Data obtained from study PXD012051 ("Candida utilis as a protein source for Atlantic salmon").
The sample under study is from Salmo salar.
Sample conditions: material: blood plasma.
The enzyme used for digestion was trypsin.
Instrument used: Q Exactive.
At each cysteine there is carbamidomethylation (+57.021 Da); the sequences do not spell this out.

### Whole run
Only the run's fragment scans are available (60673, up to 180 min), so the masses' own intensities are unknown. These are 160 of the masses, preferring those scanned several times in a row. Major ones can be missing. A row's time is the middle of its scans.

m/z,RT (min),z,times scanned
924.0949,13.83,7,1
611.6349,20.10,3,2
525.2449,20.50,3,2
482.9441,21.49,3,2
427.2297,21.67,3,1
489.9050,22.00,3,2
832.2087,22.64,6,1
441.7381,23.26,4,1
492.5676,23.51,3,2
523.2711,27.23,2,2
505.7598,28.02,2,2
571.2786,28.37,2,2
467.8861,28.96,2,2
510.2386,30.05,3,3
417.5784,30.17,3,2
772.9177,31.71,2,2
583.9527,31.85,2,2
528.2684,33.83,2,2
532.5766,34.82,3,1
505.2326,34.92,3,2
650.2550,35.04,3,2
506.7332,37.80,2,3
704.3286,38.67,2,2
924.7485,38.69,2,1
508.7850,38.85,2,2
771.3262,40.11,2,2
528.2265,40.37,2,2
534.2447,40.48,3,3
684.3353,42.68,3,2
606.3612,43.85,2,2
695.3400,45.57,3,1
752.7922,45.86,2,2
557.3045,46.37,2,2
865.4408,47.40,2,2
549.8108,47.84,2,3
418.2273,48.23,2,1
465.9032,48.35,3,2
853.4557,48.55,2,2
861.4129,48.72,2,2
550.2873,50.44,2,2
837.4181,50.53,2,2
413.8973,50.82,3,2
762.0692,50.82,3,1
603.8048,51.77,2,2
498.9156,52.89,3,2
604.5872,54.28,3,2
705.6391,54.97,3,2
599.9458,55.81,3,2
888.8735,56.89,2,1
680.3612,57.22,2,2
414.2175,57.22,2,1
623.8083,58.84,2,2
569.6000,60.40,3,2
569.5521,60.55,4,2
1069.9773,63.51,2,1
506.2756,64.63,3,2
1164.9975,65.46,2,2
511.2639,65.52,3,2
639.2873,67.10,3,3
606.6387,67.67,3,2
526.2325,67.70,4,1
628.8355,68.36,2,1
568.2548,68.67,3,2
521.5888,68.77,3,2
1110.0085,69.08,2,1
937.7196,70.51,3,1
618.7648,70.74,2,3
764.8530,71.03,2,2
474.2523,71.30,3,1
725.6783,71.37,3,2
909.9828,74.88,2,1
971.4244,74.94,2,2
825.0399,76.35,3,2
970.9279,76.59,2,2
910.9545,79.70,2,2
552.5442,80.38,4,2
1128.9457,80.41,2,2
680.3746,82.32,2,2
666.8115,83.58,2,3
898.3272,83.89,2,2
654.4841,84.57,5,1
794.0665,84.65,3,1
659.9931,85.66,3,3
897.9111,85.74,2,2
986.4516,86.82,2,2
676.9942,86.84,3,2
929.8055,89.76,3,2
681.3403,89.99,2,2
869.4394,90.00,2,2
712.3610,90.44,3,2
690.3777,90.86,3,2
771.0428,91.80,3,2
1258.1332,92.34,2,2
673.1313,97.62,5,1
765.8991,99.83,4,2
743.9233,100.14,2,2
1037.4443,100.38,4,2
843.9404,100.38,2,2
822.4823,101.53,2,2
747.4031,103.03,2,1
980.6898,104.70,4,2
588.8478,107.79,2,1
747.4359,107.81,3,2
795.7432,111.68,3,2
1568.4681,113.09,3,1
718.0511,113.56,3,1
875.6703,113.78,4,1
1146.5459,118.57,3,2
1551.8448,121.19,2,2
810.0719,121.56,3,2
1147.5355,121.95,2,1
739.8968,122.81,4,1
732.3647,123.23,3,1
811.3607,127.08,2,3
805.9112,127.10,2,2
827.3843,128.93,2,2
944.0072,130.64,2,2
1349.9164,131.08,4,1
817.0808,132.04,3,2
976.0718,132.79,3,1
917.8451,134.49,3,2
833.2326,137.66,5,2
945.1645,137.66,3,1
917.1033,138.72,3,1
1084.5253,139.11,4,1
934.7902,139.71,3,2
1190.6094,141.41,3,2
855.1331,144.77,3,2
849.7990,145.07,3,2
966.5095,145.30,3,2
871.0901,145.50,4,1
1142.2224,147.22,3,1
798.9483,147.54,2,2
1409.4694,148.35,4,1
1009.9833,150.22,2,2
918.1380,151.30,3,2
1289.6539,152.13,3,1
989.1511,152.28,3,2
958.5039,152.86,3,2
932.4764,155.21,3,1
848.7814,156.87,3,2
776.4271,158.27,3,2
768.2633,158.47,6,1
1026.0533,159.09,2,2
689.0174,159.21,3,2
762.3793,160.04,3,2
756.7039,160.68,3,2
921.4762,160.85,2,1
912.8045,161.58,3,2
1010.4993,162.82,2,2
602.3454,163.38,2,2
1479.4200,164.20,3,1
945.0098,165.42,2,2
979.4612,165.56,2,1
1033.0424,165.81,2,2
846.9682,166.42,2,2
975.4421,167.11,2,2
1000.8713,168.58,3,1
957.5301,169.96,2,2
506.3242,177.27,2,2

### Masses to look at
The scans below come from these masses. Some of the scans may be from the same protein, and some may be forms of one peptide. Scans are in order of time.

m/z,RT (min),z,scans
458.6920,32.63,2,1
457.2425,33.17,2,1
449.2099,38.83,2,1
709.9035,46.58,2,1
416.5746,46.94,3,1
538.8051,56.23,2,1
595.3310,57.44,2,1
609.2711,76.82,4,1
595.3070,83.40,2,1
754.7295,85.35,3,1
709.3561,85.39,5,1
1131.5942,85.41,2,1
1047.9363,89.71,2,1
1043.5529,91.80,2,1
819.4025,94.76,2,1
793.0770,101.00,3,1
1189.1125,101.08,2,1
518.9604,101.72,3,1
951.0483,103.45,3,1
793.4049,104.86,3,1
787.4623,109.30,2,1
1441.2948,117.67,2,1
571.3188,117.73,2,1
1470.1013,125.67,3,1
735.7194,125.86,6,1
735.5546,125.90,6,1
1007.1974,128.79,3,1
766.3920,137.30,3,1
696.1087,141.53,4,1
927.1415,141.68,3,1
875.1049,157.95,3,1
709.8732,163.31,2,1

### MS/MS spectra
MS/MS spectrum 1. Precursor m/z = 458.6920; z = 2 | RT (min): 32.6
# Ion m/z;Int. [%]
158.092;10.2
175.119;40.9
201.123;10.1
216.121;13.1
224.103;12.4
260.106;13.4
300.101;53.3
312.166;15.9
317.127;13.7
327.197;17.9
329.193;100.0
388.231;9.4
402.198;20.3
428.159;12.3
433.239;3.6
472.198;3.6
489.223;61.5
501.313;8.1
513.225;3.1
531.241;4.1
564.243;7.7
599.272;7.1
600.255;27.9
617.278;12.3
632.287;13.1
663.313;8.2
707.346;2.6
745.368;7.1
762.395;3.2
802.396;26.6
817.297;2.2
Peak labels:
175.119,y1 +R
329.193,y3 +PG
489.223,y4 +C
617.278,y5 +Q
300.101,b3 +(pyro)-QGM
428.159,b4 +Q
158.092,y1-NH3
312.166,y3-NH3
472.198,y4-NH3
600.255,y5-NH3
260.106,int(MQ)
317.127,int(GMQ)
ID: (pyro)-QGMQCPGR
Reliability: 99%
From: Venom factor isoform X1 (LOC106592053, A0ABM3DZ83)

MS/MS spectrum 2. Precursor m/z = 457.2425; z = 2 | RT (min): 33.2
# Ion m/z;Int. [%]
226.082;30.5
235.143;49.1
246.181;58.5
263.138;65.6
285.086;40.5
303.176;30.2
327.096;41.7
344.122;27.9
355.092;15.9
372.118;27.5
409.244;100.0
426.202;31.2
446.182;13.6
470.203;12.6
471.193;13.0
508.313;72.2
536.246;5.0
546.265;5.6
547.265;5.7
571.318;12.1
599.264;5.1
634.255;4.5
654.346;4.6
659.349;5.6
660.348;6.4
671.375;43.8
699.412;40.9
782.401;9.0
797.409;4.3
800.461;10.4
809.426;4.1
Peak labels:
246.181,y2 +VK
409.244,y3 +Y
508.313,y4 +V
671.375,y5 +Y
654.346,y5-NH3
782.401,y6-NH3
226.082,b2-NH3
426.202,int(YVY)
ID: NQYVYVK
Reliability: 85%
Also possible: something unlisted (15%)
From: Venom factor isoform X1 (LOC106592053, A0ABM3DZ83)

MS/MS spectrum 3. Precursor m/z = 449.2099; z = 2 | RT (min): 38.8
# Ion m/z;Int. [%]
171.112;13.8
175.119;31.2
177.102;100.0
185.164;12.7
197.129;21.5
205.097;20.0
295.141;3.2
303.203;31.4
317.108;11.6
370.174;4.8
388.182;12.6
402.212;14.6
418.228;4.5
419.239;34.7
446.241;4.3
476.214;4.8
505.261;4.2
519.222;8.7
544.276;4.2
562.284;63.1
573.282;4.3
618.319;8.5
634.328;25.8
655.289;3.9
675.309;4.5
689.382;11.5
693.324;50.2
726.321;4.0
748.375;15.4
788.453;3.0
Peak labels:
303.203,y3 +GVK
418.228,y4 +D
505.261,y5 +S
562.284,y6 +G
693.324,y7 +M
205.097,b2 +GF
544.276,y6-H2O
675.309,y7-H2O
177.102,a2
317.108,int(GSDG)
ID: GFMGSDGVK
Reliability: 99%
From: Venom factor isoform X1 (LOC106592053, A0ABM3DZ83)

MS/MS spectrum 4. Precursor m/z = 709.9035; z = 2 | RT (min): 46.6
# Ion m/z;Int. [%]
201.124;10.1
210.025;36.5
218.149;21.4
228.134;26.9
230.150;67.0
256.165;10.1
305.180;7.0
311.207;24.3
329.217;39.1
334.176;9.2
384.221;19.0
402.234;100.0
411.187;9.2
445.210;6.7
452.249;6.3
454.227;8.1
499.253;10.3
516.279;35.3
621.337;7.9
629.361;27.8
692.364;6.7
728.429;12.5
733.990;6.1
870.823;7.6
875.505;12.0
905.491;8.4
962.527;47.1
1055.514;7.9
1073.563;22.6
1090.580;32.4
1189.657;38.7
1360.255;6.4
Peak labels:
218.149,y2 +AK
305.180,y3 +S
402.234,y4 +P
516.279,y5 +N
629.361,y6 +L
728.429,y7 +V
875.505,y8 +F
962.527,y9 +S
1090.580,y10 +Q
1189.657,y11 +V
230.150,b2 +TK
329.217,b3 +V
201.124,y2-NH3
384.221,y4-H2O
499.253,y5-NH3
1073.563,y10-NH3
311.207,b3-H2O
228.134,int(VQ)
334.176,int(SFV)
ID: TKVQSFVLNPSAK
Reliability: 99%
From: Venom factor isoform X1 (LOC106592053, A0ABM3DZ83)

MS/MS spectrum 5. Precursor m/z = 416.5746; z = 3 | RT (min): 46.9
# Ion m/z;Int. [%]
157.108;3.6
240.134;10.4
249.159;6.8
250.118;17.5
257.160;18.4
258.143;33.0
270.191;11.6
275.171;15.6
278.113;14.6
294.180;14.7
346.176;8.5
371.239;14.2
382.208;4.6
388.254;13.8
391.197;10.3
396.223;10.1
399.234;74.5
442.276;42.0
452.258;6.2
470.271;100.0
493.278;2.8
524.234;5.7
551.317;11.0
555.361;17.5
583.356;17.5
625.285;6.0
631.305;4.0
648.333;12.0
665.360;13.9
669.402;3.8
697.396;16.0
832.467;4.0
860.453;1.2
Peak labels:
275.171,y2 +QK
388.254,y3 +I
551.317,y4 +Y
665.360,y5 +N
270.191,b2 +RL
399.234,b3 +E
470.271,b4 +A
583.356,b5 +I
697.396,b6 +N
860.453,b7 +Y
257.160,y2-H2O
258.143,y2-NH3
648.333,y5-NH3
382.208,b3-NH3
452.258,b4-H2O
371.239,a3
442.276,a4
555.361,a5
669.402,a6
832.467,a7
250.118,int(NY-CO)
278.113,int(NY)
391.197,int(INY)
ID: RLEAINYIQK
Reliability: 99%
From: Venom factor isoform X1 (LOC106592053, A0ABM3DZ83)

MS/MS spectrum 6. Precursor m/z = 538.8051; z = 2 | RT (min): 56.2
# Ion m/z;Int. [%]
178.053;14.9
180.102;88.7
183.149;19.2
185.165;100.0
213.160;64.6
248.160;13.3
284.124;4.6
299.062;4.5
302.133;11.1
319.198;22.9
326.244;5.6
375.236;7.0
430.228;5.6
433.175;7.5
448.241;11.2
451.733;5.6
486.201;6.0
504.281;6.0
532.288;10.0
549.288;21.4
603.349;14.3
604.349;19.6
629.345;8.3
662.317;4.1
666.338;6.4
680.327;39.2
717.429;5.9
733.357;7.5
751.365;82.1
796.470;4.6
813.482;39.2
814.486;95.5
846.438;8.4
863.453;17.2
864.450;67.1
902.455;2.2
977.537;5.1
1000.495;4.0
Peak labels:
248.160,y2 +TK
319.198,y3 +A
448.241,y4 +E
549.288,y5 +T
680.327,y6 +M
751.365,y7 +A
864.450,y8 +I
977.537,y9 +L
213.160,b2 +VL
326.244,b3 +I
430.228,y4-H2O
662.317,y6-H2O
733.357,y7-H2O
846.438,y8-H2O
185.165,a2
284.124,int(TEA-H2O)
302.133,int(TEA)
433.175,int(AMTE)
ID: VLIAMTEATK
Reliability: 99%
From: Venom factor isoform X1 (LOC106592053, A0ABM3DZ83)

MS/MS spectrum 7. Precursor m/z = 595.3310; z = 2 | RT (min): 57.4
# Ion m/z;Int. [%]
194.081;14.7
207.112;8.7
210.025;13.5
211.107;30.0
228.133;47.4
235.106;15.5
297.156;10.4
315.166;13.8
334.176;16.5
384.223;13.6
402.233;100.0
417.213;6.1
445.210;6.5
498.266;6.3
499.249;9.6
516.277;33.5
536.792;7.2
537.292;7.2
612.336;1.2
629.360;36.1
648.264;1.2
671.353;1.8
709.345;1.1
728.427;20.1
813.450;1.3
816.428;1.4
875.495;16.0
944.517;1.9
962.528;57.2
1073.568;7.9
Compared with scan 4, the neutral mass is about 229.14 Da lighter. Recurring here: that scan's y4, y5, y6, y7, y8 and y9.
Peak labels:
402.233,y4
516.277,y5 +N
629.360,y6 +L
728.427,y7 +V
875.495,y8 +F
962.528,y9 +S
228.133,b2 +VQ
315.166,b3 +S
384.223,y4-H2O
498.266,y5-H2O
499.249,y5-NH3
612.336,y6-NH3
944.517,y9-H2O
1073.568,y10-NH3
536.792,y10-H2O^2
211.107,b2-NH3
297.156,b3-H2O
445.210,b4-NH3
207.112,int(SF-CO)
235.106,int(SF)
334.176,int(SFV)
537.292,y10-H2O^2+i
ID: VQSFVLNPSAK
Reliability: 99%
From: Venom factor isoform X1 (LOC106592053, A0ABM3DZ83)

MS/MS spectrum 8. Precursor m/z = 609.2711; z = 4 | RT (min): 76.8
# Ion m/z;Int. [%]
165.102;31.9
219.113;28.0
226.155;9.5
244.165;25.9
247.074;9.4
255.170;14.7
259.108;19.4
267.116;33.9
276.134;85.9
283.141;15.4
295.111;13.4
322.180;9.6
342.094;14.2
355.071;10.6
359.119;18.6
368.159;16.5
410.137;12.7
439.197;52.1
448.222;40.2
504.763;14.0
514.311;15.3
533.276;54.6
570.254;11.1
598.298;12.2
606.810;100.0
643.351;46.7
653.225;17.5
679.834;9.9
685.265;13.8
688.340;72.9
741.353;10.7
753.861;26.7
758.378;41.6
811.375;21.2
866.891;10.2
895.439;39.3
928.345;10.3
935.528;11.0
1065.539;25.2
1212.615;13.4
Peak labels:
244.165,y2 +PK
514.311,y4 +RN
643.351,y5 +E
322.180,y5^2
758.378,y6 +D
895.439,y7 +H
448.222,y7^2
504.763,y8^2 +L
1065.539,y9 +G
533.276,y9^2
1212.615,y10 +F
606.810,y10^2
688.340,y11^2 +Y
753.861,y12^2 +M
811.375,y13^2 +D
276.134,b2 +FQ
439.197,b3 +Y
685.265,b5 +MD
928.345,b7 +QD
226.155,y2-H2O
741.353,y6-NH3
598.298,y10-NH3^2
679.834,y11-NH3^2
866.891,y14-NH3^2
259.108,b2-NH3
247.074,int(MD)
267.116,int(YM-CO)
295.111,int(YM)
359.119,int(DQD)
368.159,int(YFG)
410.137,int(YMD)
ID: FQYMDQDMYFGLHDERNPK
Reliability: 99%
From: Venom factor isoform X1 (LOC106592053, A0ABM3DZ83)

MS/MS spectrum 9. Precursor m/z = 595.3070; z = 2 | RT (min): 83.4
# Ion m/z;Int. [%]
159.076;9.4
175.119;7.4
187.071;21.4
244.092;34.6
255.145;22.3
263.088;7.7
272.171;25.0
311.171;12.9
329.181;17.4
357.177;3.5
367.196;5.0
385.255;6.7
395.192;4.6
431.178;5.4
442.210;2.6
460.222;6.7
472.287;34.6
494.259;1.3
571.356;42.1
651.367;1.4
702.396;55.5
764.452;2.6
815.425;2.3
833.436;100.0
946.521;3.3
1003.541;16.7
Peak labels:
175.119,y1 +R
272.171,y2 +P
385.255,y3 +I
472.287,y4 +S
571.356,y5 +V
702.396,y6 +M
833.436,y7 +M
946.521,y8 +I
1003.541,y9 +G
187.071,b2 +GE
244.092,b3 +G
357.177,b4 +I
255.145,y2-NH3
815.425,y7-H2O
159.076,a2
329.181,a4
263.088,int(MM)
ID: GEGIMMVSIPR
Reliability: 99%
From: Venom factor isoform X1 (LOC106592053, A0ABM3DZ83)

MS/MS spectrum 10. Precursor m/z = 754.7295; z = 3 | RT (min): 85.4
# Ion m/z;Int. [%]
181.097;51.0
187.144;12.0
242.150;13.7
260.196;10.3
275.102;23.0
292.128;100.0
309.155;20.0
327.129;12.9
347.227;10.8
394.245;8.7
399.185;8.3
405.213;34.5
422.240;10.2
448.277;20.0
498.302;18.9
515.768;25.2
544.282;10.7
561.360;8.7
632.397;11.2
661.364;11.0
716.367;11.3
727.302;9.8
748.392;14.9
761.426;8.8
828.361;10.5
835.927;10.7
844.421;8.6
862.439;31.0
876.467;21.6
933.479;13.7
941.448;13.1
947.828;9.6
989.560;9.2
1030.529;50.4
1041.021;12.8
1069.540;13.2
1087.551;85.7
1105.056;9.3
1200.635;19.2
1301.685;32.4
Peak labels:
260.196,y2 +LK
498.302,y4 +HT
661.364,y5 +Y
748.392,y6 +S
933.479,y8 +AN
1030.529,y9 +P
515.768,y9^2
1087.551,y10 +G
544.282,y10^2
1200.635,y11 +L
1301.685,y12 +T
292.128,b2 +YQ
405.213,b3 +L
1069.540,y10-H2O
275.102,b2-NH3
844.421,b7-H2O
242.150,int(QL)
ID: YQLLQDTVTLGPANSYHTLK
Reliability: 99%
From: Venom factor isoform X1 (LOC106592053, A0ABM3DZ83)

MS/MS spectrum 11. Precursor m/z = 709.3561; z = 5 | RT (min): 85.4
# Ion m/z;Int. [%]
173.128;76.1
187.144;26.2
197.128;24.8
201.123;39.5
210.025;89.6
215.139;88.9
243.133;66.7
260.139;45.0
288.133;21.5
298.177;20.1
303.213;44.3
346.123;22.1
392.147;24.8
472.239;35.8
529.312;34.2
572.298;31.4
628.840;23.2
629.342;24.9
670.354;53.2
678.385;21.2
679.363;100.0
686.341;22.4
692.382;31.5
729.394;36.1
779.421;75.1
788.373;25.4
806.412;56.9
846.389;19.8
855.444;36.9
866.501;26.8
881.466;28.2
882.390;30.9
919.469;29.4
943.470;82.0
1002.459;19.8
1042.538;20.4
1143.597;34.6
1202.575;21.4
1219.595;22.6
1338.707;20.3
Peak labels:
303.213,y2 +KR
529.312,y4 +PE
806.412,y6 +NY
943.470,y7 +H
472.239,y7^2
1042.538,y8 +V
1143.597,y9 +T
572.298,y9^2
628.840,y10^2 +I
679.363,y11^2 +T
779.421,y13^2 +TV
243.133,b2 +IE
788.373,b7
670.354,y11-H2O^2
215.139,a2
173.128,int(SI-CO)
197.128,int(PV)
201.123,int(SI)
298.177,int(PVT)
346.123,int(ESE)
629.342,y10^2+i
ID: IESEESIYLESHGLDSPVTVTITVHNYPEKR
Reliability: 90%
From: Venom factor isoform X1 (LOC106592053, A0ABM3DZ83)

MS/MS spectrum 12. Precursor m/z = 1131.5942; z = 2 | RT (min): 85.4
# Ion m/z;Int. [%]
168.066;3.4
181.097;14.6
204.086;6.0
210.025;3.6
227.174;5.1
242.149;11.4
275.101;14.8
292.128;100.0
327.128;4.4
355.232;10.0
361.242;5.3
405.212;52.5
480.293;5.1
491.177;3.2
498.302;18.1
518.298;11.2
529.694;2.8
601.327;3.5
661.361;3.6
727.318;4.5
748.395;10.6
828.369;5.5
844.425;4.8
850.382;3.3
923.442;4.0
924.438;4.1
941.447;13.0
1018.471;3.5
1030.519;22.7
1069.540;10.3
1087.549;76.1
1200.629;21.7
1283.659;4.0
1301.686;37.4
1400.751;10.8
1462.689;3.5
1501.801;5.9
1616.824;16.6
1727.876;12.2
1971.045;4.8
The same neutral mass as scan 10, in a different charge state and at about the same time. Shared peaks include that scan's b3, y4, y5, y6, y9, y10, y11 and y12.
Peak labels:
361.242,y3 +TLK
498.302,y4 +H
661.361,y5 +Y
748.395,y6 +S
1030.519,y9 +PAN
1087.549,y10 +G
1200.629,y11 +L
1301.686,y12 +T
1501.801,y14 +TV
1616.824,y15 +D
1971.045,y18 +LLQ
292.128,b2 +YQ
405.212,b3 +L
518.298,b4 +L
1400.751,b13
480.293,y4-H2O
1069.540,y10-H2O
1283.659,y12-H2O
1727.876,y16-NH3
275.101,b2-NH3
844.425,b7-H2O
227.174,int(LL)
242.149,int(QL)
355.232,int(QLL)
ID: YQLLQDTVTLGPANSYHTLK
Reliability: 99%
From: Venom factor isoform X1 (LOC106592053, A0ABM3DZ83)

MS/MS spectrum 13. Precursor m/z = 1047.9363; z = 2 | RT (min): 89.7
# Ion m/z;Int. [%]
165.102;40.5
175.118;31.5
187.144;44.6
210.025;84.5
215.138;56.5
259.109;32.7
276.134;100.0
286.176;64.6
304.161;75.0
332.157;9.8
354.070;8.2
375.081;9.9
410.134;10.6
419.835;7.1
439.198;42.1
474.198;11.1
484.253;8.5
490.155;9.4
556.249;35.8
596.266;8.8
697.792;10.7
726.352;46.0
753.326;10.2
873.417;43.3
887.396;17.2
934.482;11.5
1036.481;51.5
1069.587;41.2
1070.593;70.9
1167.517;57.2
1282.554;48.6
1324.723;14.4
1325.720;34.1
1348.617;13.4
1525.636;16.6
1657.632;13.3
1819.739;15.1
Relative to scan 8, the neutral mass is about 339.20 Da lighter. The peaks in common include scan 8's b2 and b3. Moved by the same mass: scan 8's y4 to 175.118 (y1 here), y5 to 304.161 (y2 here), y7 to 556.249 (y4 here), y9 to 726.352 (y6 here), y10 to 873.417 (y7 here).
Peak labels:
175.118,y1 +R
304.161,y2 +E
556.249,y4 +HD
726.352,y6 +GL
873.417,y7 +F
1036.481,y8 +Y
1167.517,y9 +M
1282.554,y10 +D
1525.636,y12 +DQ
1819.739,y14 +YM
276.134,b2 +FQ
439.198,b3 +Y
259.109,b2-NH3
ID: FQYMDQDMYFGLHDER
Reliability: 99%
From: Venom factor isoform X1 (LOC106592053, A0ABM3DZ83)

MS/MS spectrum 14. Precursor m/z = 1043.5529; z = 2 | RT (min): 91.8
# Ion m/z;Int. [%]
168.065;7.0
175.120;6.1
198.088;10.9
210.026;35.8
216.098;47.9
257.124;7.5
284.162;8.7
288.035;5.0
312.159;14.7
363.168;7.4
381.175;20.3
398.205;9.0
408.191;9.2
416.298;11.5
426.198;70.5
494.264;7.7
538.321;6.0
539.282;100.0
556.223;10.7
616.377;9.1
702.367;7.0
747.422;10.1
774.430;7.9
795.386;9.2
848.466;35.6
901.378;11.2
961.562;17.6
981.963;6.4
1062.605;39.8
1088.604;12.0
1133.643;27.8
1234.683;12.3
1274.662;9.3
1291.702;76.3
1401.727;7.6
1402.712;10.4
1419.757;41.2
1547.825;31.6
Peak labels:
416.298,y3 +IRK
616.377,y5 +AE
747.422,y6 +M
848.466,y7 +T
961.562,y8 +L
1062.605,y9 +T
1133.643,y10 +A
1234.683,y11 +T
1291.702,y12 +G
1419.757,y13 +Q
1547.825,y14 +Q
312.159,b3 +(pyro)-QVT
426.198,b4 +N
539.282,b5 +L
1274.662,y12-NH3
408.191,b4-H2O
284.162,a3
398.205,a4
198.088,int(TN-H2O)
216.098,int(TN)
257.124,int(QQ)
ID: (pyro)-QVTNLQQGTATLTMAEIRK
Reliability: 99%
From: Venom factor isoform X1 (LOC106592053, A0ABM3DZ83)

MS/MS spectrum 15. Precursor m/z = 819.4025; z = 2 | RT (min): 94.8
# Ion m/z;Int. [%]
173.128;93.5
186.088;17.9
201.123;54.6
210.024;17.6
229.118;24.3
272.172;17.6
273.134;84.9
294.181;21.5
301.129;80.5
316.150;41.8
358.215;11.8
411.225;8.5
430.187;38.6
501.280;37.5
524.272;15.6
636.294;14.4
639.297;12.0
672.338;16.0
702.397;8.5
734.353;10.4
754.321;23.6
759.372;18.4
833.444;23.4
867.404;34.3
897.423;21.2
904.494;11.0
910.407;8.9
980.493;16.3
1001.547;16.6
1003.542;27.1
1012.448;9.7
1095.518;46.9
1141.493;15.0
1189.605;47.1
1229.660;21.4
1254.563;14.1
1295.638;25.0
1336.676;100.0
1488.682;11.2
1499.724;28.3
Peak labels:
272.172,y2 +PR
702.397,y6
833.444,y7 +M
1003.542,y9 +GI
1189.605,y11 +GE
1336.676,y12 +F
1499.724,y13 +Y
301.129,b2 +HY
430.187,b3-H2O
273.134,a2
ID: HYFGEGIMMVSIPR at M+1
Reliability: 99%
From: a variant or close relative of Venom factor isoform X1 (LOC106592053, A0ABM3DZ83)

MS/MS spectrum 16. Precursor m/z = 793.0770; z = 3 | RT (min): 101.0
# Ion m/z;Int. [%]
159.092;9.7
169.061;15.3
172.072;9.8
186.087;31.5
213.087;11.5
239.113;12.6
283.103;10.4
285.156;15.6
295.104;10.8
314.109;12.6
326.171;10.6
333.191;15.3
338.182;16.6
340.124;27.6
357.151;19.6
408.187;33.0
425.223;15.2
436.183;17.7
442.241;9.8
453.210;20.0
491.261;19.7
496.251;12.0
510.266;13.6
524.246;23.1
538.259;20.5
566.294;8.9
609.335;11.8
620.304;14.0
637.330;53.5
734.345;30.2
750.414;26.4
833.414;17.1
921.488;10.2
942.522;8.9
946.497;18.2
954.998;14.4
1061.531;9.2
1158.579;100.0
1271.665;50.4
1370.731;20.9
Peak labels:
333.191,y2 +WK
491.261,y4 +GT
620.304,y5 +E
734.345,y6 +N
833.414,y7 +V
946.497,y8 +I
1061.531,y9 +D
1158.579,y10 +P
1271.665,y11 +L
1370.731,y12 +V
186.087,b2 +AN
357.151,b4 +NG
169.061,b2-NH3
283.103,b3-NH3
340.124,b4-NH3
453.210,b5-NH3
566.294,b6-NH3
637.330,b7-NH3
172.072,int(NG)
213.087,int(PD)
239.113,int(TH)
285.156,int(NGI)
326.171,int(LPD)
338.182,int(THV)
159.092,Imm-W
ID: ANNGIIADTHVLPDIVNEGTWK
Reliability: 99%
From: Venom factor isoform X1 (LOC106592053, A0ABM3DZ83)

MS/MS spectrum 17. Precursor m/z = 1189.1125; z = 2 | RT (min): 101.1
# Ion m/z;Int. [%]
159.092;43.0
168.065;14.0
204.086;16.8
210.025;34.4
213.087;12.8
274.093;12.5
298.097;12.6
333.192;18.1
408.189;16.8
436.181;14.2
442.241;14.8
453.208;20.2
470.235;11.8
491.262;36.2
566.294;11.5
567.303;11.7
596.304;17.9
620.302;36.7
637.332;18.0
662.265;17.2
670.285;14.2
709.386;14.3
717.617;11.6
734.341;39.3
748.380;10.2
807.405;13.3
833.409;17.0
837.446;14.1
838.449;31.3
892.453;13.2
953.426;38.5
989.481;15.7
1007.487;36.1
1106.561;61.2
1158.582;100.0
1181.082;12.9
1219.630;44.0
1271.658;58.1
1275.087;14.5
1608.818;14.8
The same neutral mass as scan 16, at another charge and at about the same time. Recurring here: scan 16's y2, y4, y5, y6, y7, y10 and y11.
Peak labels:
333.192,y2 +WK
491.262,y4 +GT
620.302,y5 +E
734.341,y6 +N
833.409,y7 +V
1158.582,y10 +PDI
1271.658,y11 +L
1608.818,y14 +THV
470.235,b5
1007.487,b10
1106.561,b11 +V
1219.630,b12 +L
453.208,b5-NH3
566.294,b6-NH3
637.332,b7-NH3
989.481,b10-H2O
442.241,a5
213.087,int(PD)
159.092,Imm-W
ID: ANNGIIADTHVLPDIVNEGTWK
Reliability: 90%
From: Venom factor isoform X1 (LOC106592053, A0ABM3DZ83)

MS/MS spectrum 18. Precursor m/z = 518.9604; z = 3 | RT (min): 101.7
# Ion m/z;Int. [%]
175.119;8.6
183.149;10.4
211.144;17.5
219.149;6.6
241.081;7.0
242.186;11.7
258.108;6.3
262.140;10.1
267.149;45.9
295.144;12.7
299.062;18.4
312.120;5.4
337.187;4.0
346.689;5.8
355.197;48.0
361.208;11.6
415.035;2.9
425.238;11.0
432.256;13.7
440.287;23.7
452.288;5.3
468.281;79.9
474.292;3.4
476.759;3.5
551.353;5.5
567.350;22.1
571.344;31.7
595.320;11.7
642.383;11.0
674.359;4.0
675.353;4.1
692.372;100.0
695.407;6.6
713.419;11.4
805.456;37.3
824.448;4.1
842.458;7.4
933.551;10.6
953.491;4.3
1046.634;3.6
Peak labels:
175.119,y1 +R
432.256,y4 +SVA
595.320,y5 +Y
692.372,y6 +P
346.689,y6^2
805.456,y7 +L
933.551,y8 +K
1046.634,y9 +L
295.144,b2 +FF
674.359,y6-H2O
267.149,a2
183.149,int(LP-CO)
211.144,int(LP)
242.186,int(LK)
ID: FFVDLKLPYSVAR
Reliability: 99%
From: Venom factor isoform X1 (LOC106592053, A0ABM3DZ83)

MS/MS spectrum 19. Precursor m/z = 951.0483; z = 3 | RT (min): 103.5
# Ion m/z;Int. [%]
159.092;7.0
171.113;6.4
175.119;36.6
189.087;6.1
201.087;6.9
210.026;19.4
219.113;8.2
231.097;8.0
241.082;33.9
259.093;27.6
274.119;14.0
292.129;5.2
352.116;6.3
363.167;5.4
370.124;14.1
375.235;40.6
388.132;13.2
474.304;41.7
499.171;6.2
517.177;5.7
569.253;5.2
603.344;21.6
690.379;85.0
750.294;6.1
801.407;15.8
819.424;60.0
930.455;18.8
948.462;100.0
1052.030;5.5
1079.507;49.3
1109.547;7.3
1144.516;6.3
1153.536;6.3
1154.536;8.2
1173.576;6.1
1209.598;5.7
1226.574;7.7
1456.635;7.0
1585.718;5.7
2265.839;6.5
Peak labels:
175.119,y1 +R
375.235,y3 +TV
474.304,y4 +V
603.344,y5 +E
690.379,y6 +S
819.424,y7 +E
948.462,y8 +E
1079.507,y9 +M
1226.574,y10 +F
1456.635,y12 +DD
292.129,b3 +GSF
363.167,b4 +A
750.294,b7 +EEE
801.407,y7-H2O
930.455,y8-H2O
274.119,b3-H2O
201.087,int(AE)
219.113,int(FA)
231.097,int(EE-CO)
241.082,int(EE-H2O)
259.093,int(EE)
370.124,int(EEE-H2O)
388.132,int(EEE)
517.177,int(EEEE)
ID: GSFAEEEEEEEEDDFMEESEVTVR
Reliability: 99%
From: Venom factor isoform X1 (LOC106592053, A0ABM3DZ83)

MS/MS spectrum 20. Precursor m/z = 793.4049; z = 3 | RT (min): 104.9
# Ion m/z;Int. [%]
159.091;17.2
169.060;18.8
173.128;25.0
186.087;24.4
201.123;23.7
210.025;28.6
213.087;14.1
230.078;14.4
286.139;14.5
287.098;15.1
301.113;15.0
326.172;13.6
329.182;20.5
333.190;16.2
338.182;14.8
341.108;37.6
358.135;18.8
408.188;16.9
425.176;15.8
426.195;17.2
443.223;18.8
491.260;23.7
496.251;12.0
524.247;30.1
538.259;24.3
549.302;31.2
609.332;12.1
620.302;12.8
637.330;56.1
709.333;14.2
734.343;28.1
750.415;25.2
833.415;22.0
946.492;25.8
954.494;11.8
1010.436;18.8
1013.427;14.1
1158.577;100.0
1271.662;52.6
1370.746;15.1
Compared with scan 17, this peptide measures about 0.98 Da heavier. Shared peaks include that scan's y2, y4, y5, y6, y7, y10 and y11.
Peak labels:
333.190,y2 +WK
491.260,y4 +GT
620.302,y5 +E
734.343,y6 +N
833.415,y7 +V
946.492,y8 +I
1158.577,y10 +PD
1271.662,y11 +L
954.494,y17^2
186.087,b2 +AN
301.113,b3 +N(deam)
358.135,b4 +G
169.060,b2-NH3
341.108,b4-NH3
637.330,b7-H2O
213.087,int(PD)
230.078,int(NN(deam))
286.139,int(N(deam)GI)
287.098,int(NN(deam)G)
326.172,int(LPD)
338.182,int(THV)
425.176,int(ADTH)
159.091,Imm-W
ID: ANN(deam)GIIADTHVLPDIVNEGTWK
Reliability: 98%
From: Venom factor isoform X1 (LOC106592053, A0ABM3DZ83)

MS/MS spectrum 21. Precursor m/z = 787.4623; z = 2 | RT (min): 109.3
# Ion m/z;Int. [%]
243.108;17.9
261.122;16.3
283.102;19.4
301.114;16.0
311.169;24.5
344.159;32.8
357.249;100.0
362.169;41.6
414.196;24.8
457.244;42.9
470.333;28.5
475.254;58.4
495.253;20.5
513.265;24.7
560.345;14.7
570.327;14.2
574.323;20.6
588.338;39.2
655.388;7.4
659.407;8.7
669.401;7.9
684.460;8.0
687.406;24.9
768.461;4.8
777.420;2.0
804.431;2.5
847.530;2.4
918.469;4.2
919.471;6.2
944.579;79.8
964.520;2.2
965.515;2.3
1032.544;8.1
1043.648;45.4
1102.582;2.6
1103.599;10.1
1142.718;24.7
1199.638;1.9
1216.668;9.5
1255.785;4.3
Peak labels:
357.249,y3 +PLK
470.333,y4 +I
684.460,y6 +TI
847.530,y7 +Y
944.579,y8 +P
1043.648,y9 +V
1142.718,y10 +V
301.114,b4-H2O
414.196,b5-H2O
513.265,b6-H2O
261.122,int(PY)
344.159,int(PYT-H2O)
362.169,int(PYT)
475.254,int(PYTI)
588.338,int(PYTII)
ID: GSSSLVVPYTIIPLK
Reliability: 99%
From: Venom factor isoform X1 (LOC106592053, A0ABM3DZ83)

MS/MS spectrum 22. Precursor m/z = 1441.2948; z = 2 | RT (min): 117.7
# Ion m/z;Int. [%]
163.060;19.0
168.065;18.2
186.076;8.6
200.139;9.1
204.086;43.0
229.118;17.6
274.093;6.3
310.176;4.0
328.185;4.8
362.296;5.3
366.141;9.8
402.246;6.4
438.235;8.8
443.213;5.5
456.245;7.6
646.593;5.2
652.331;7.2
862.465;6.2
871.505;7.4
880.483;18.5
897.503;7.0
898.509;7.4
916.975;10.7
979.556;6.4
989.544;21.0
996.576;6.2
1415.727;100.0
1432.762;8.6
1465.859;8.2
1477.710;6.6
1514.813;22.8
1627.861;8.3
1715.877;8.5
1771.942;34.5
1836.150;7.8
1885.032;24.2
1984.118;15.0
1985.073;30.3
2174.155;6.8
Peak labels:
402.246,y3 +NIR
989.544,y8
1415.727,y12
1514.813,y13 +V
1627.861,y14 +L
1771.942,y16 +GS
1885.032,y17 +L
1984.118,y18 +V
456.245,b4
897.503,b8
996.576,b9 +V
1465.859,b14
310.176,b3-NH3
438.235,b4-H2O
652.331,b6-H2O
880.483,b8-NH3
979.556,b9-NH3
200.139,a2
229.118,int(VE)
328.185,int(VVE)
443.213,int(VEVD)
898.509,b8+i
ID: QVVEVDKVVLGSLVPNSQPETFINIR at M+1
Reliability: 90%
From: Venom factor isoform X1 (LOC106592053, A0ABM3DZ83)

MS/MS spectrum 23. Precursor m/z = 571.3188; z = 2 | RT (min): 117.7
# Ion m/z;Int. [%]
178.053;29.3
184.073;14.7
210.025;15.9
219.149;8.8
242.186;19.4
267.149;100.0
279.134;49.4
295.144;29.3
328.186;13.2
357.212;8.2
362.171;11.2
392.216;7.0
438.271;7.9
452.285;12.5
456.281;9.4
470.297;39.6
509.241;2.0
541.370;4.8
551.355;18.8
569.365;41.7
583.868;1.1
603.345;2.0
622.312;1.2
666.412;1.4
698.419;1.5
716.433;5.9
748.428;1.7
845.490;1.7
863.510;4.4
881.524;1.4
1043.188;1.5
Compared with scan 18, this peptide measures about 413.24 Da lighter. The peaks in common include that scan's b2. Moved by the same mass: scan 18's y6 to 279.134 (y2 here), y7 to 392.216 (y3 here).
Peak labels:
279.134,y2 +PY
392.216,y3 +L
748.428,y6 +DLK
295.144,b2 +FF
509.241,b4 +VD
622.312,b5 +L
863.510,b7 +KL
845.490,b7-H2O
267.149,a2
242.186,int(LK)
328.186,int(VDL)
357.212,int(DLK)
362.171,int(FVD)
456.281,int(VDLK)
470.297,int(DLKL)
ID: FFVDLKLPY
Reliability: 99%
From: Venom factor isoform X1 (LOC106592053, A0ABM3DZ83)

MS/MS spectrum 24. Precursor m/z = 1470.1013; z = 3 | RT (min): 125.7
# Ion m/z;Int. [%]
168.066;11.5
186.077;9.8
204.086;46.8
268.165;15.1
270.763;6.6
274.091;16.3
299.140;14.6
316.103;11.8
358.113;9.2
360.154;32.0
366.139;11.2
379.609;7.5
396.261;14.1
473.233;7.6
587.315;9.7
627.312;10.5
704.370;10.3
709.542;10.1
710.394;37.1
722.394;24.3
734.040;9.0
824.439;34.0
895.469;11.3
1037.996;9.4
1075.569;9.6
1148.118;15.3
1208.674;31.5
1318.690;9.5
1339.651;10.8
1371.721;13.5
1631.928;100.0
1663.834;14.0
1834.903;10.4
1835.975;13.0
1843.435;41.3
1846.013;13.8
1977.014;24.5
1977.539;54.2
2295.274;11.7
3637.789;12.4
Peak labels:
710.394,y6
824.439,y7 +N
895.469,y8 +A
1208.674,y11 +SLL
1631.928,y15
1846.013,y17 +N(deam)V
1148.118,y22^2
1371.721,y26^2
1843.435,y34^2
1977.014,y37^2 +PGL
722.394,b6
1834.903,y34-NH3^2
704.370,b6-H2O
299.140,a2
268.165,int(PGL)
360.154,int(PFD)
396.261,int(KPGL)
627.312,int(PGLPFD)
ID: YYKPGLPFDIMIQVGFQDGSPAHN(deam)VPVQVSLLANPITSHR at M+1
Reliability: 90%
From: Venom factor isoform X1 (LOC106592053, A0ABM3DZ83)

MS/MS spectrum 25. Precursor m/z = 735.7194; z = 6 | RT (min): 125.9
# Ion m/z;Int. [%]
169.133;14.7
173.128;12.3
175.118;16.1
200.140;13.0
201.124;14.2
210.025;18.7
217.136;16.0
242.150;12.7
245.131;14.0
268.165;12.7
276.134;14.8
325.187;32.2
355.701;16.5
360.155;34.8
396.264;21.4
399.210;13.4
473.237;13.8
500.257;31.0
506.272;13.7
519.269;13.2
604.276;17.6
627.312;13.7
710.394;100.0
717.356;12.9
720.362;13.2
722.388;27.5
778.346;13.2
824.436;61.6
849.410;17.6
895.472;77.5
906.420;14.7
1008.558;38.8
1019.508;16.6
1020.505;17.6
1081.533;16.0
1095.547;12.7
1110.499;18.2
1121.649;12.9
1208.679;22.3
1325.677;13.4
Peak labels:
175.118,y1 +R
399.210,y3 +SH
500.257,y4 +T
710.394,y6 +PI
355.701,y6^2
824.436,y7 +N
895.472,y8 +A
1008.558,y9 +L
1121.649,y10 +L
1208.679,y11 +S
722.388,b6
1081.533,b9 +PFD
173.128,int(SL-CO)
201.124,int(SL)
217.136,int(IM-CO)
242.150,int(IQ)
245.131,int(IM)
268.165,int(PGL)
276.134,int(FQ)
325.187,int(PVQ)
360.155,int(PFD)
473.237,int(LPFD)
519.269,int(PAHNV)
604.276,int(PFDIM)
627.312,int(PGLPFD)
ID: YYKPGLPFDIMIQVGFQDGSPAHNVPVQVSLLANPITSHR at M+3
Reliability: 65%
Also possible: YYKPGLPFDIMIQVGFQDGSPAHN(deam)VPVQVSLLANPITSHR at M+2 (15%); something unlisted (20%)
From: Venom factor isoform X1 (LOC106592053, A0ABM3DZ83), if the peptide is right

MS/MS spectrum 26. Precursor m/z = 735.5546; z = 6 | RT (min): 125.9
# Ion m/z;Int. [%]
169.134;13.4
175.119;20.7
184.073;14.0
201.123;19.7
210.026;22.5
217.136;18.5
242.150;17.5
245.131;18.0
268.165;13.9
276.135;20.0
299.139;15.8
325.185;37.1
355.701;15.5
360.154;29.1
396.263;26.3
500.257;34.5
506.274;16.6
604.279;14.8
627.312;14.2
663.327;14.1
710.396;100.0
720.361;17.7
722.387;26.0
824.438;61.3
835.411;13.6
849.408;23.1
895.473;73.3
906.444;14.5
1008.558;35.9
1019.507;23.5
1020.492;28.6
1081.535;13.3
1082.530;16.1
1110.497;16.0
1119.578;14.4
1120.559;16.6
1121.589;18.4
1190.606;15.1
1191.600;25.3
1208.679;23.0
Peak labels:
175.119,y1 +R
500.257,y4 +TSH
710.396,y6 +PI
355.701,y6^2
824.438,y7 +N
895.473,y8 +A
1008.558,y9 +L
1208.679,y11 +SL
722.387,b6
1081.535,b9 +PFD
663.327,b11^2 +IM
299.139,a2
201.123,int(SL)
217.136,int(IM-CO)
242.150,int(IQ)
245.131,int(IM)
268.165,int(PGL)
276.135,int(FQ)
325.185,int(PVQ)
360.154,int(PFD)
396.263,int(KPGL)
604.279,int(PFDIM)
627.312,int(PGLPFD)
1082.530,b9+i
ID: YYKPGLPFDIMIQVGFQDGSPAHNVPVQVSLLANPITSHR at M+2
Reliability: 80%
Also possible: YYKPGLPFDIMIQVGFQDGSPAHN(deam)VPVQVSLLANPITSHR at M+1 (5%); something unlisted (15%)
From: Venom factor isoform X1 (LOC106592053, A0ABM3DZ83)

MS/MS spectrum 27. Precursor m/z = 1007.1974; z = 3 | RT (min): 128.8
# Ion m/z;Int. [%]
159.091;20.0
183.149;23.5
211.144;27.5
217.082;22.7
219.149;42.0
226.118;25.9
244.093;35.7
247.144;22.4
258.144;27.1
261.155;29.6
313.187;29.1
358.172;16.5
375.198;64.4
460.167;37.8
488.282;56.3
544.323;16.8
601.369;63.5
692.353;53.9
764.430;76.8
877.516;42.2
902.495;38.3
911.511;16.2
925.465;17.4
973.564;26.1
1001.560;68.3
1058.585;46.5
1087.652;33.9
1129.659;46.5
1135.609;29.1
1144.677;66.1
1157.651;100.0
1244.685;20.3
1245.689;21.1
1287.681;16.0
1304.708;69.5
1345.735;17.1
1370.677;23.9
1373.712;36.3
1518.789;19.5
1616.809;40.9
Peak labels:
261.155,y2 +NK
375.198,y3 +N
488.282,y4 +L
601.369,y5 +L
764.430,y6 +Y
877.516,y7 +L
1087.652,y9 +PL
544.323,y9^2
1144.677,y10 +G
1304.708,y11 +C
1518.789,y13 +DV
247.144,b2 +VF
692.353,b6
902.495,b8 +PL
1001.560,b9 +V
1058.585,b10 +G
1157.651,b11 +V
1244.685,b12 +S
1373.712,b13 +E
1616.809,b15 +QD
358.172,y3-NH3
973.564,y8-NH3
1287.681,y11-NH3
219.149,a2
1129.659,a11
1345.735,a13
183.149,int(PL-CO)
211.144,int(PL)
217.082,int(SE)
244.093,int(QD)
460.167,int(SEQD)
1245.689,b12+i
ID: VFSMARPLVGVSEQDVCGPLLYLLNNK
Reliability: 99%
From: Venom factor isoform X1 (LOC106592053, A0ABM3DZ83)

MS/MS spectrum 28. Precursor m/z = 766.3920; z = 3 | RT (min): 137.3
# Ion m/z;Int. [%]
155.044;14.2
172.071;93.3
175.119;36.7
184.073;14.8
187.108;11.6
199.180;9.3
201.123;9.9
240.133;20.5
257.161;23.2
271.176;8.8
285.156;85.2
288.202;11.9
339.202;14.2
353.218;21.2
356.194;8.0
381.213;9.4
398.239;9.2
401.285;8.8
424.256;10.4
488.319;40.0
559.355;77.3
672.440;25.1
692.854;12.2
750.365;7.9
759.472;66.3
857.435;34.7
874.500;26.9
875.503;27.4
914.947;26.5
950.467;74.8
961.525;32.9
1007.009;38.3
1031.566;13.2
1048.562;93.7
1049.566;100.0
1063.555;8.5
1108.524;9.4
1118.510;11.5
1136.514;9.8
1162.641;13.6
Peak labels:
175.119,y1 +R
288.202,y2 +I
401.285,y3 +L
488.319,y4 +S
559.355,y5 +A
672.440,y6 +L
759.472,y7 +S
874.500,y8 +D
961.525,y9 +S
1048.562,y10 +S
750.365,y14^2
857.435,y16^2 +TI
914.947,y17^2 +D
950.467,y18^2 +A
1007.009,y19^2 +L
1063.555,y20^2 +L
172.071,b2 +GN
285.156,b3 +L
398.239,b4 +L
1136.514,b11
271.176,y2-NH3
155.044,b2-NH3
381.213,b4-NH3
1118.510,b11-H2O
257.161,a3
1108.524,a11
201.123,int(SI)
875.503,y8+i
1049.566,y10+i
ID: GNLLADTIDNSISSDSLASLIR plus a sodium ion in place of a proton (+21.982 Da), site not determined
Reliability: 90%
From: Venom factor isoform X1 (LOC106592053, A0ABM3DZ83)

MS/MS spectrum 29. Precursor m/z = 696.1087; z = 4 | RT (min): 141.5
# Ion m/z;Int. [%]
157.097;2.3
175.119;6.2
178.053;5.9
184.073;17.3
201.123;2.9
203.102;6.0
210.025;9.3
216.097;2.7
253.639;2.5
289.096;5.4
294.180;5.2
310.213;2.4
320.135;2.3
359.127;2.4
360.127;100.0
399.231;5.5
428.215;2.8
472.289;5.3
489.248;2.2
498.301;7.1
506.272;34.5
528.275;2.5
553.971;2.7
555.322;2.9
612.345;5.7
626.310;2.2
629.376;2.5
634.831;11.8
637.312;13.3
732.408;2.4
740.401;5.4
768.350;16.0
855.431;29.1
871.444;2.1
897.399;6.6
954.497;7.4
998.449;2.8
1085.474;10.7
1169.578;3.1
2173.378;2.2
Peak labels:
175.119,y1 +R
506.272,y4 +PSF
253.639,y4^2
637.312,y5 +M
768.350,y6 +M
897.399,y7 +E
998.449,y8 +T
1085.474,y9 +S
399.231,b3 +RLE
498.301,b4 +V
555.322,b5 +G
612.345,b6 +G
740.401,b7 +Q
855.431,b8 +D
428.215,b8^2
954.497,b9 +V
528.275,b10^2 +T
1169.578,b11 +N
634.831,b12^2 +V
489.248,y4-NH3
157.097,int(VG)
201.123,int(VT)
216.097,int(TN)
ID: RLEVGGQDVTNVLLTVSTEMMPSFR at M+2
Reliability: 99%
From: Venom factor isoform X1 (LOC106592053, A0ABM3DZ83)

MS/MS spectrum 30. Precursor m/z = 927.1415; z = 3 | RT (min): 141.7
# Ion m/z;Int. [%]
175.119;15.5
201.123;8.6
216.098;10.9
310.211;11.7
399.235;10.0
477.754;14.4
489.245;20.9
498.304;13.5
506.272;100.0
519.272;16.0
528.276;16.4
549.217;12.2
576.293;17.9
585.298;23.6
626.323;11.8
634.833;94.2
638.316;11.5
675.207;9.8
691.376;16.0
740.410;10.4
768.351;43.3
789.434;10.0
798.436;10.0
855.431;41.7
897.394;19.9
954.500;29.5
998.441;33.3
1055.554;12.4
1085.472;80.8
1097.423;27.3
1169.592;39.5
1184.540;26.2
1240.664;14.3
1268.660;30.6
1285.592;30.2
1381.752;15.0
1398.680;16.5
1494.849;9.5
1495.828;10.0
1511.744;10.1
Peak labels:
175.119,y1 +R
506.272,y4 +PSF
768.351,y6 +MM
897.394,y7 +E
998.441,y8 +T
1085.472,y9 +S
1184.540,y10 +V
1285.592,y11 +T
1398.680,y12 +L
1511.744,y13 +L
399.235,b3 +RLE
498.304,b4 +V
740.410,b7 +GGQ
855.431,b8 +D
954.500,b9 +V
477.754,b9^2
1055.554,b10 +T
528.276,b10^2
1169.592,b11 +N
585.298,b11^2
1268.660,b12 +V
634.833,b12^2
1381.752,b13 +L
691.376,b13^2
798.436,b15^2 +LT
489.245,y4-NH3
519.272,b10-H2O^2
576.293,b11-H2O^2
626.323,b12-NH3^2
789.434,b15-H2O^2
1240.664,a12
201.123,int(VT)
216.098,int(TN)
ID: RLEVGGQDVTNVLLTVSTEMMPSFR
Reliability: 99%
From: Venom factor isoform X1 (LOC106592053, A0ABM3DZ83)

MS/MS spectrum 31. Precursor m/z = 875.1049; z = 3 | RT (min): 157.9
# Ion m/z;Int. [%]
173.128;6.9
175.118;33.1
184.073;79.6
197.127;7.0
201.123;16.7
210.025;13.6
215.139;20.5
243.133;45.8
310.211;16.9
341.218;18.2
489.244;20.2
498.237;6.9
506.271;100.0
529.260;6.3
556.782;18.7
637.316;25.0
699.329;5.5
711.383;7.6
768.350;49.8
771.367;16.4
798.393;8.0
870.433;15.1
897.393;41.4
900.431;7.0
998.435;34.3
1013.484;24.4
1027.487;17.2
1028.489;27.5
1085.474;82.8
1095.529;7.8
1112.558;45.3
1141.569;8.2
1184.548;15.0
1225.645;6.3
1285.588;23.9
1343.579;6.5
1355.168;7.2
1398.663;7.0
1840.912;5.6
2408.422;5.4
Against scan 30, this peptide measures about 156.11 Da lighter. Recurring here: scan 30's y4, y6, y7, y8, y9, y10, y11 and y12. Moved by the same mass: that scan's b8 to 699.329 (b7 here), b9 to 798.393 (b8 here), b11 to 1013.484 (b10 here), b12 to 1112.558 (b11 here), b13 to 1225.645 (b12 here).
Peak labels:
175.118,y1 +R
506.271,y4 +PSF
637.316,y5 +M
768.350,y6 +M
897.393,y7 +E
998.435,y8 +T
1085.474,y9 +S
1184.548,y10 +V
1285.588,y11 +T
1398.663,y12 +L
1141.569,y21^2
243.133,b2 +LE
699.329,b7
798.393,b8 +V
1013.484,b10 +TN
1112.558,b11 +V
1225.645,b12 +L
489.244,y4-NH3
1095.529,b11-NH3
215.139,a2
173.128,int(VT-CO)
201.123,int(VT)
ID: LEVGGQDVTNVLLTVSTEMMPSFR
Reliability: 99%
From: Venom factor isoform X1 (LOC106592053, A0ABM3DZ83)

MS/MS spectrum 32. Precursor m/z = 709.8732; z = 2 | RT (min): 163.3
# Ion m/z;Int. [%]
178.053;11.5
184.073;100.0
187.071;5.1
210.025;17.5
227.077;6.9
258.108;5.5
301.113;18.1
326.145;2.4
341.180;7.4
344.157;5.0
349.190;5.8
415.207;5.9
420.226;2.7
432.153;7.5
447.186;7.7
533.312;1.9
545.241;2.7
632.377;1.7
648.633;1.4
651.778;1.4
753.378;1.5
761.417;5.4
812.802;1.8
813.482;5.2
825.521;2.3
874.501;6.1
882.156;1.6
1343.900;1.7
Peak labels:
349.190,y3 +MAK
420.226,y4 +A
533.312,y5 +L
632.377,y6 +V
761.417,y7 +E
874.501,y8 +L
301.113,b3 +(carb)-AGE
432.153,b4 +M
545.241,b5 +L
ID: (carb)-AGEMLLEVLAMAK
Reliability: 85%
Also possible: something unlisted (15%)
From: Venom factor isoform X1 (LOC106592053, A0ABM3DZ83)

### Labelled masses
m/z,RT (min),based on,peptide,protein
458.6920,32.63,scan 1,(pyro)-QGMQCPGR,Venom factor isoform X1 (A0ABM3DZ83)
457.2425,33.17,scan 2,NQYVYVK,Venom factor isoform X1 (A0ABM3DZ83)
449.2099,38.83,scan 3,GFMGSDGVK,Venom factor isoform X1 (A0ABM3DZ83)
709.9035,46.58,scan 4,TKVQSFVLNPSAK,Venom factor isoform X1 (A0ABM3DZ83)
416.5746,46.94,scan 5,RLEAINYIQK,Venom factor isoform X1 (A0ABM3DZ83)
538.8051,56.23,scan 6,VLIAMTEATK,Venom factor isoform X1 (A0ABM3DZ83)
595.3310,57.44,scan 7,VQSFVLNPSAK,Venom factor isoform X1 (A0ABM3DZ83)
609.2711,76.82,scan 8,FQYMDQDMYFGLHDERNPK,Venom factor isoform X1 (A0ABM3DZ83)
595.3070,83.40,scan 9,GEGIMMVSIPR,Venom factor isoform X1 (A0ABM3DZ83)
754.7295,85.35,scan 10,YQLLQDTVTLGPANSYHTLK,Venom factor isoform X1 (A0ABM3DZ83)
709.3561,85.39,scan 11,IESEESIYLESHGLDSPVTVTITVHNYPEKR,Venom factor isoform X1 (A0ABM3DZ83)
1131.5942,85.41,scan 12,YQLLQDTVTLGPANSYHTLK,Venom factor isoform X1 (A0ABM3DZ83)
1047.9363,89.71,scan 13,FQYMDQDMYFGLHDER,Venom factor isoform X1 (A0ABM3DZ83)
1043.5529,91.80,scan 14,(pyro)-QVTNLQQGTATLTMAEIRK,Venom factor isoform X1 (A0ABM3DZ83)
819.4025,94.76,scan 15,HYFGEGIMMVSIPR at M+1,a variant or close relative of Venom factor isoform X1 (A0ABM3DZ83)
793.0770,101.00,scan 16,ANNGIIADTHVLPDIVNEGTWK,Venom factor isoform X1 (A0ABM3DZ83)
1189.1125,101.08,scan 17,ANNGIIADTHVLPDIVNEGTWK,Venom factor isoform X1 (A0ABM3DZ83)
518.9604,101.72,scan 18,FFVDLKLPYSVAR,Venom factor isoform X1 (A0ABM3DZ83)
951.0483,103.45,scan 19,GSFAEEEEEEEEDDFMEESEVTVR,Venom factor isoform X1 (A0ABM3DZ83)
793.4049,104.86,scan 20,ANN(deam)GIIADTHVLPDIVNEGTWK,Venom factor isoform X1 (A0ABM3DZ83)
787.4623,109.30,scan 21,GSSSLVVPYTIIPLK,Venom factor isoform X1 (A0ABM3DZ83)
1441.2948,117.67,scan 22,QVVEVDKVVLGSLVPNSQPETFINIR at M+1,Venom factor isoform X1 (A0ABM3DZ83)
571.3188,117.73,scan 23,FFVDLKLPY,Venom factor isoform X1 (A0ABM3DZ83)
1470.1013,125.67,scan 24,YYKPGLPFDIMIQVGFQDGSPAHN(deam)VPVQVSLLANPITSHR at M+1,Venom factor isoform X1 (A0ABM3DZ83)
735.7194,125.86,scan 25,YYKPGLPFDIMIQVGFQDGSPAHNVPVQVSLLANPITSHR at M+3 (uncertain),"Venom factor isoform X1 (A0ABM3DZ83), if the peptide is right"
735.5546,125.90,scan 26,YYKPGLPFDIMIQVGFQDGSPAHNVPVQVSLLANPITSHR at M+2 (uncertain),Venom factor isoform X1 (A0ABM3DZ83)
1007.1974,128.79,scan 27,VFSMARPLVGVSEQDVCGPLLYLLNNK,Venom factor isoform X1 (A0ABM3DZ83)
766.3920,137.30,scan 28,GNLLADTIDNSISSDSLASLIR with a sodium ion in place of a proton (+21.982 Da); the site is not settled,Venom factor isoform X1 (A0ABM3DZ83)
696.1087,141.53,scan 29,RLEVGGQDVTNVLLTVSTEMMPSFR at M+2,Venom factor isoform X1 (A0ABM3DZ83)
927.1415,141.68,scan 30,RLEVGGQDVTNVLLTVSTEMMPSFR,Venom factor isoform X1 (A0ABM3DZ83)
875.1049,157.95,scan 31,LEVGGQDVTNVLLTVSTEMMPSFR,Venom factor isoform X1 (A0ABM3DZ83)
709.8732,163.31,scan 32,(carb)-AGEMLLEVLAMAK,Venom factor isoform X1 (A0ABM3DZ83)

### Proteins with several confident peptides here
- Scans 1, 2, 3, 4, 5, 6, 7, 8, 9, 10, 11, 12, 13, 14, 15, 16, 17, 18, 19, 20, 21, 22, 23, 24, 26, 27, 28, 29, 30, 31 and 32: 26 peptides of Venom factor isoform X1 (LOC106592053, A0ABM3DZ83) or of its close relatives. Scan 25 may belong here too.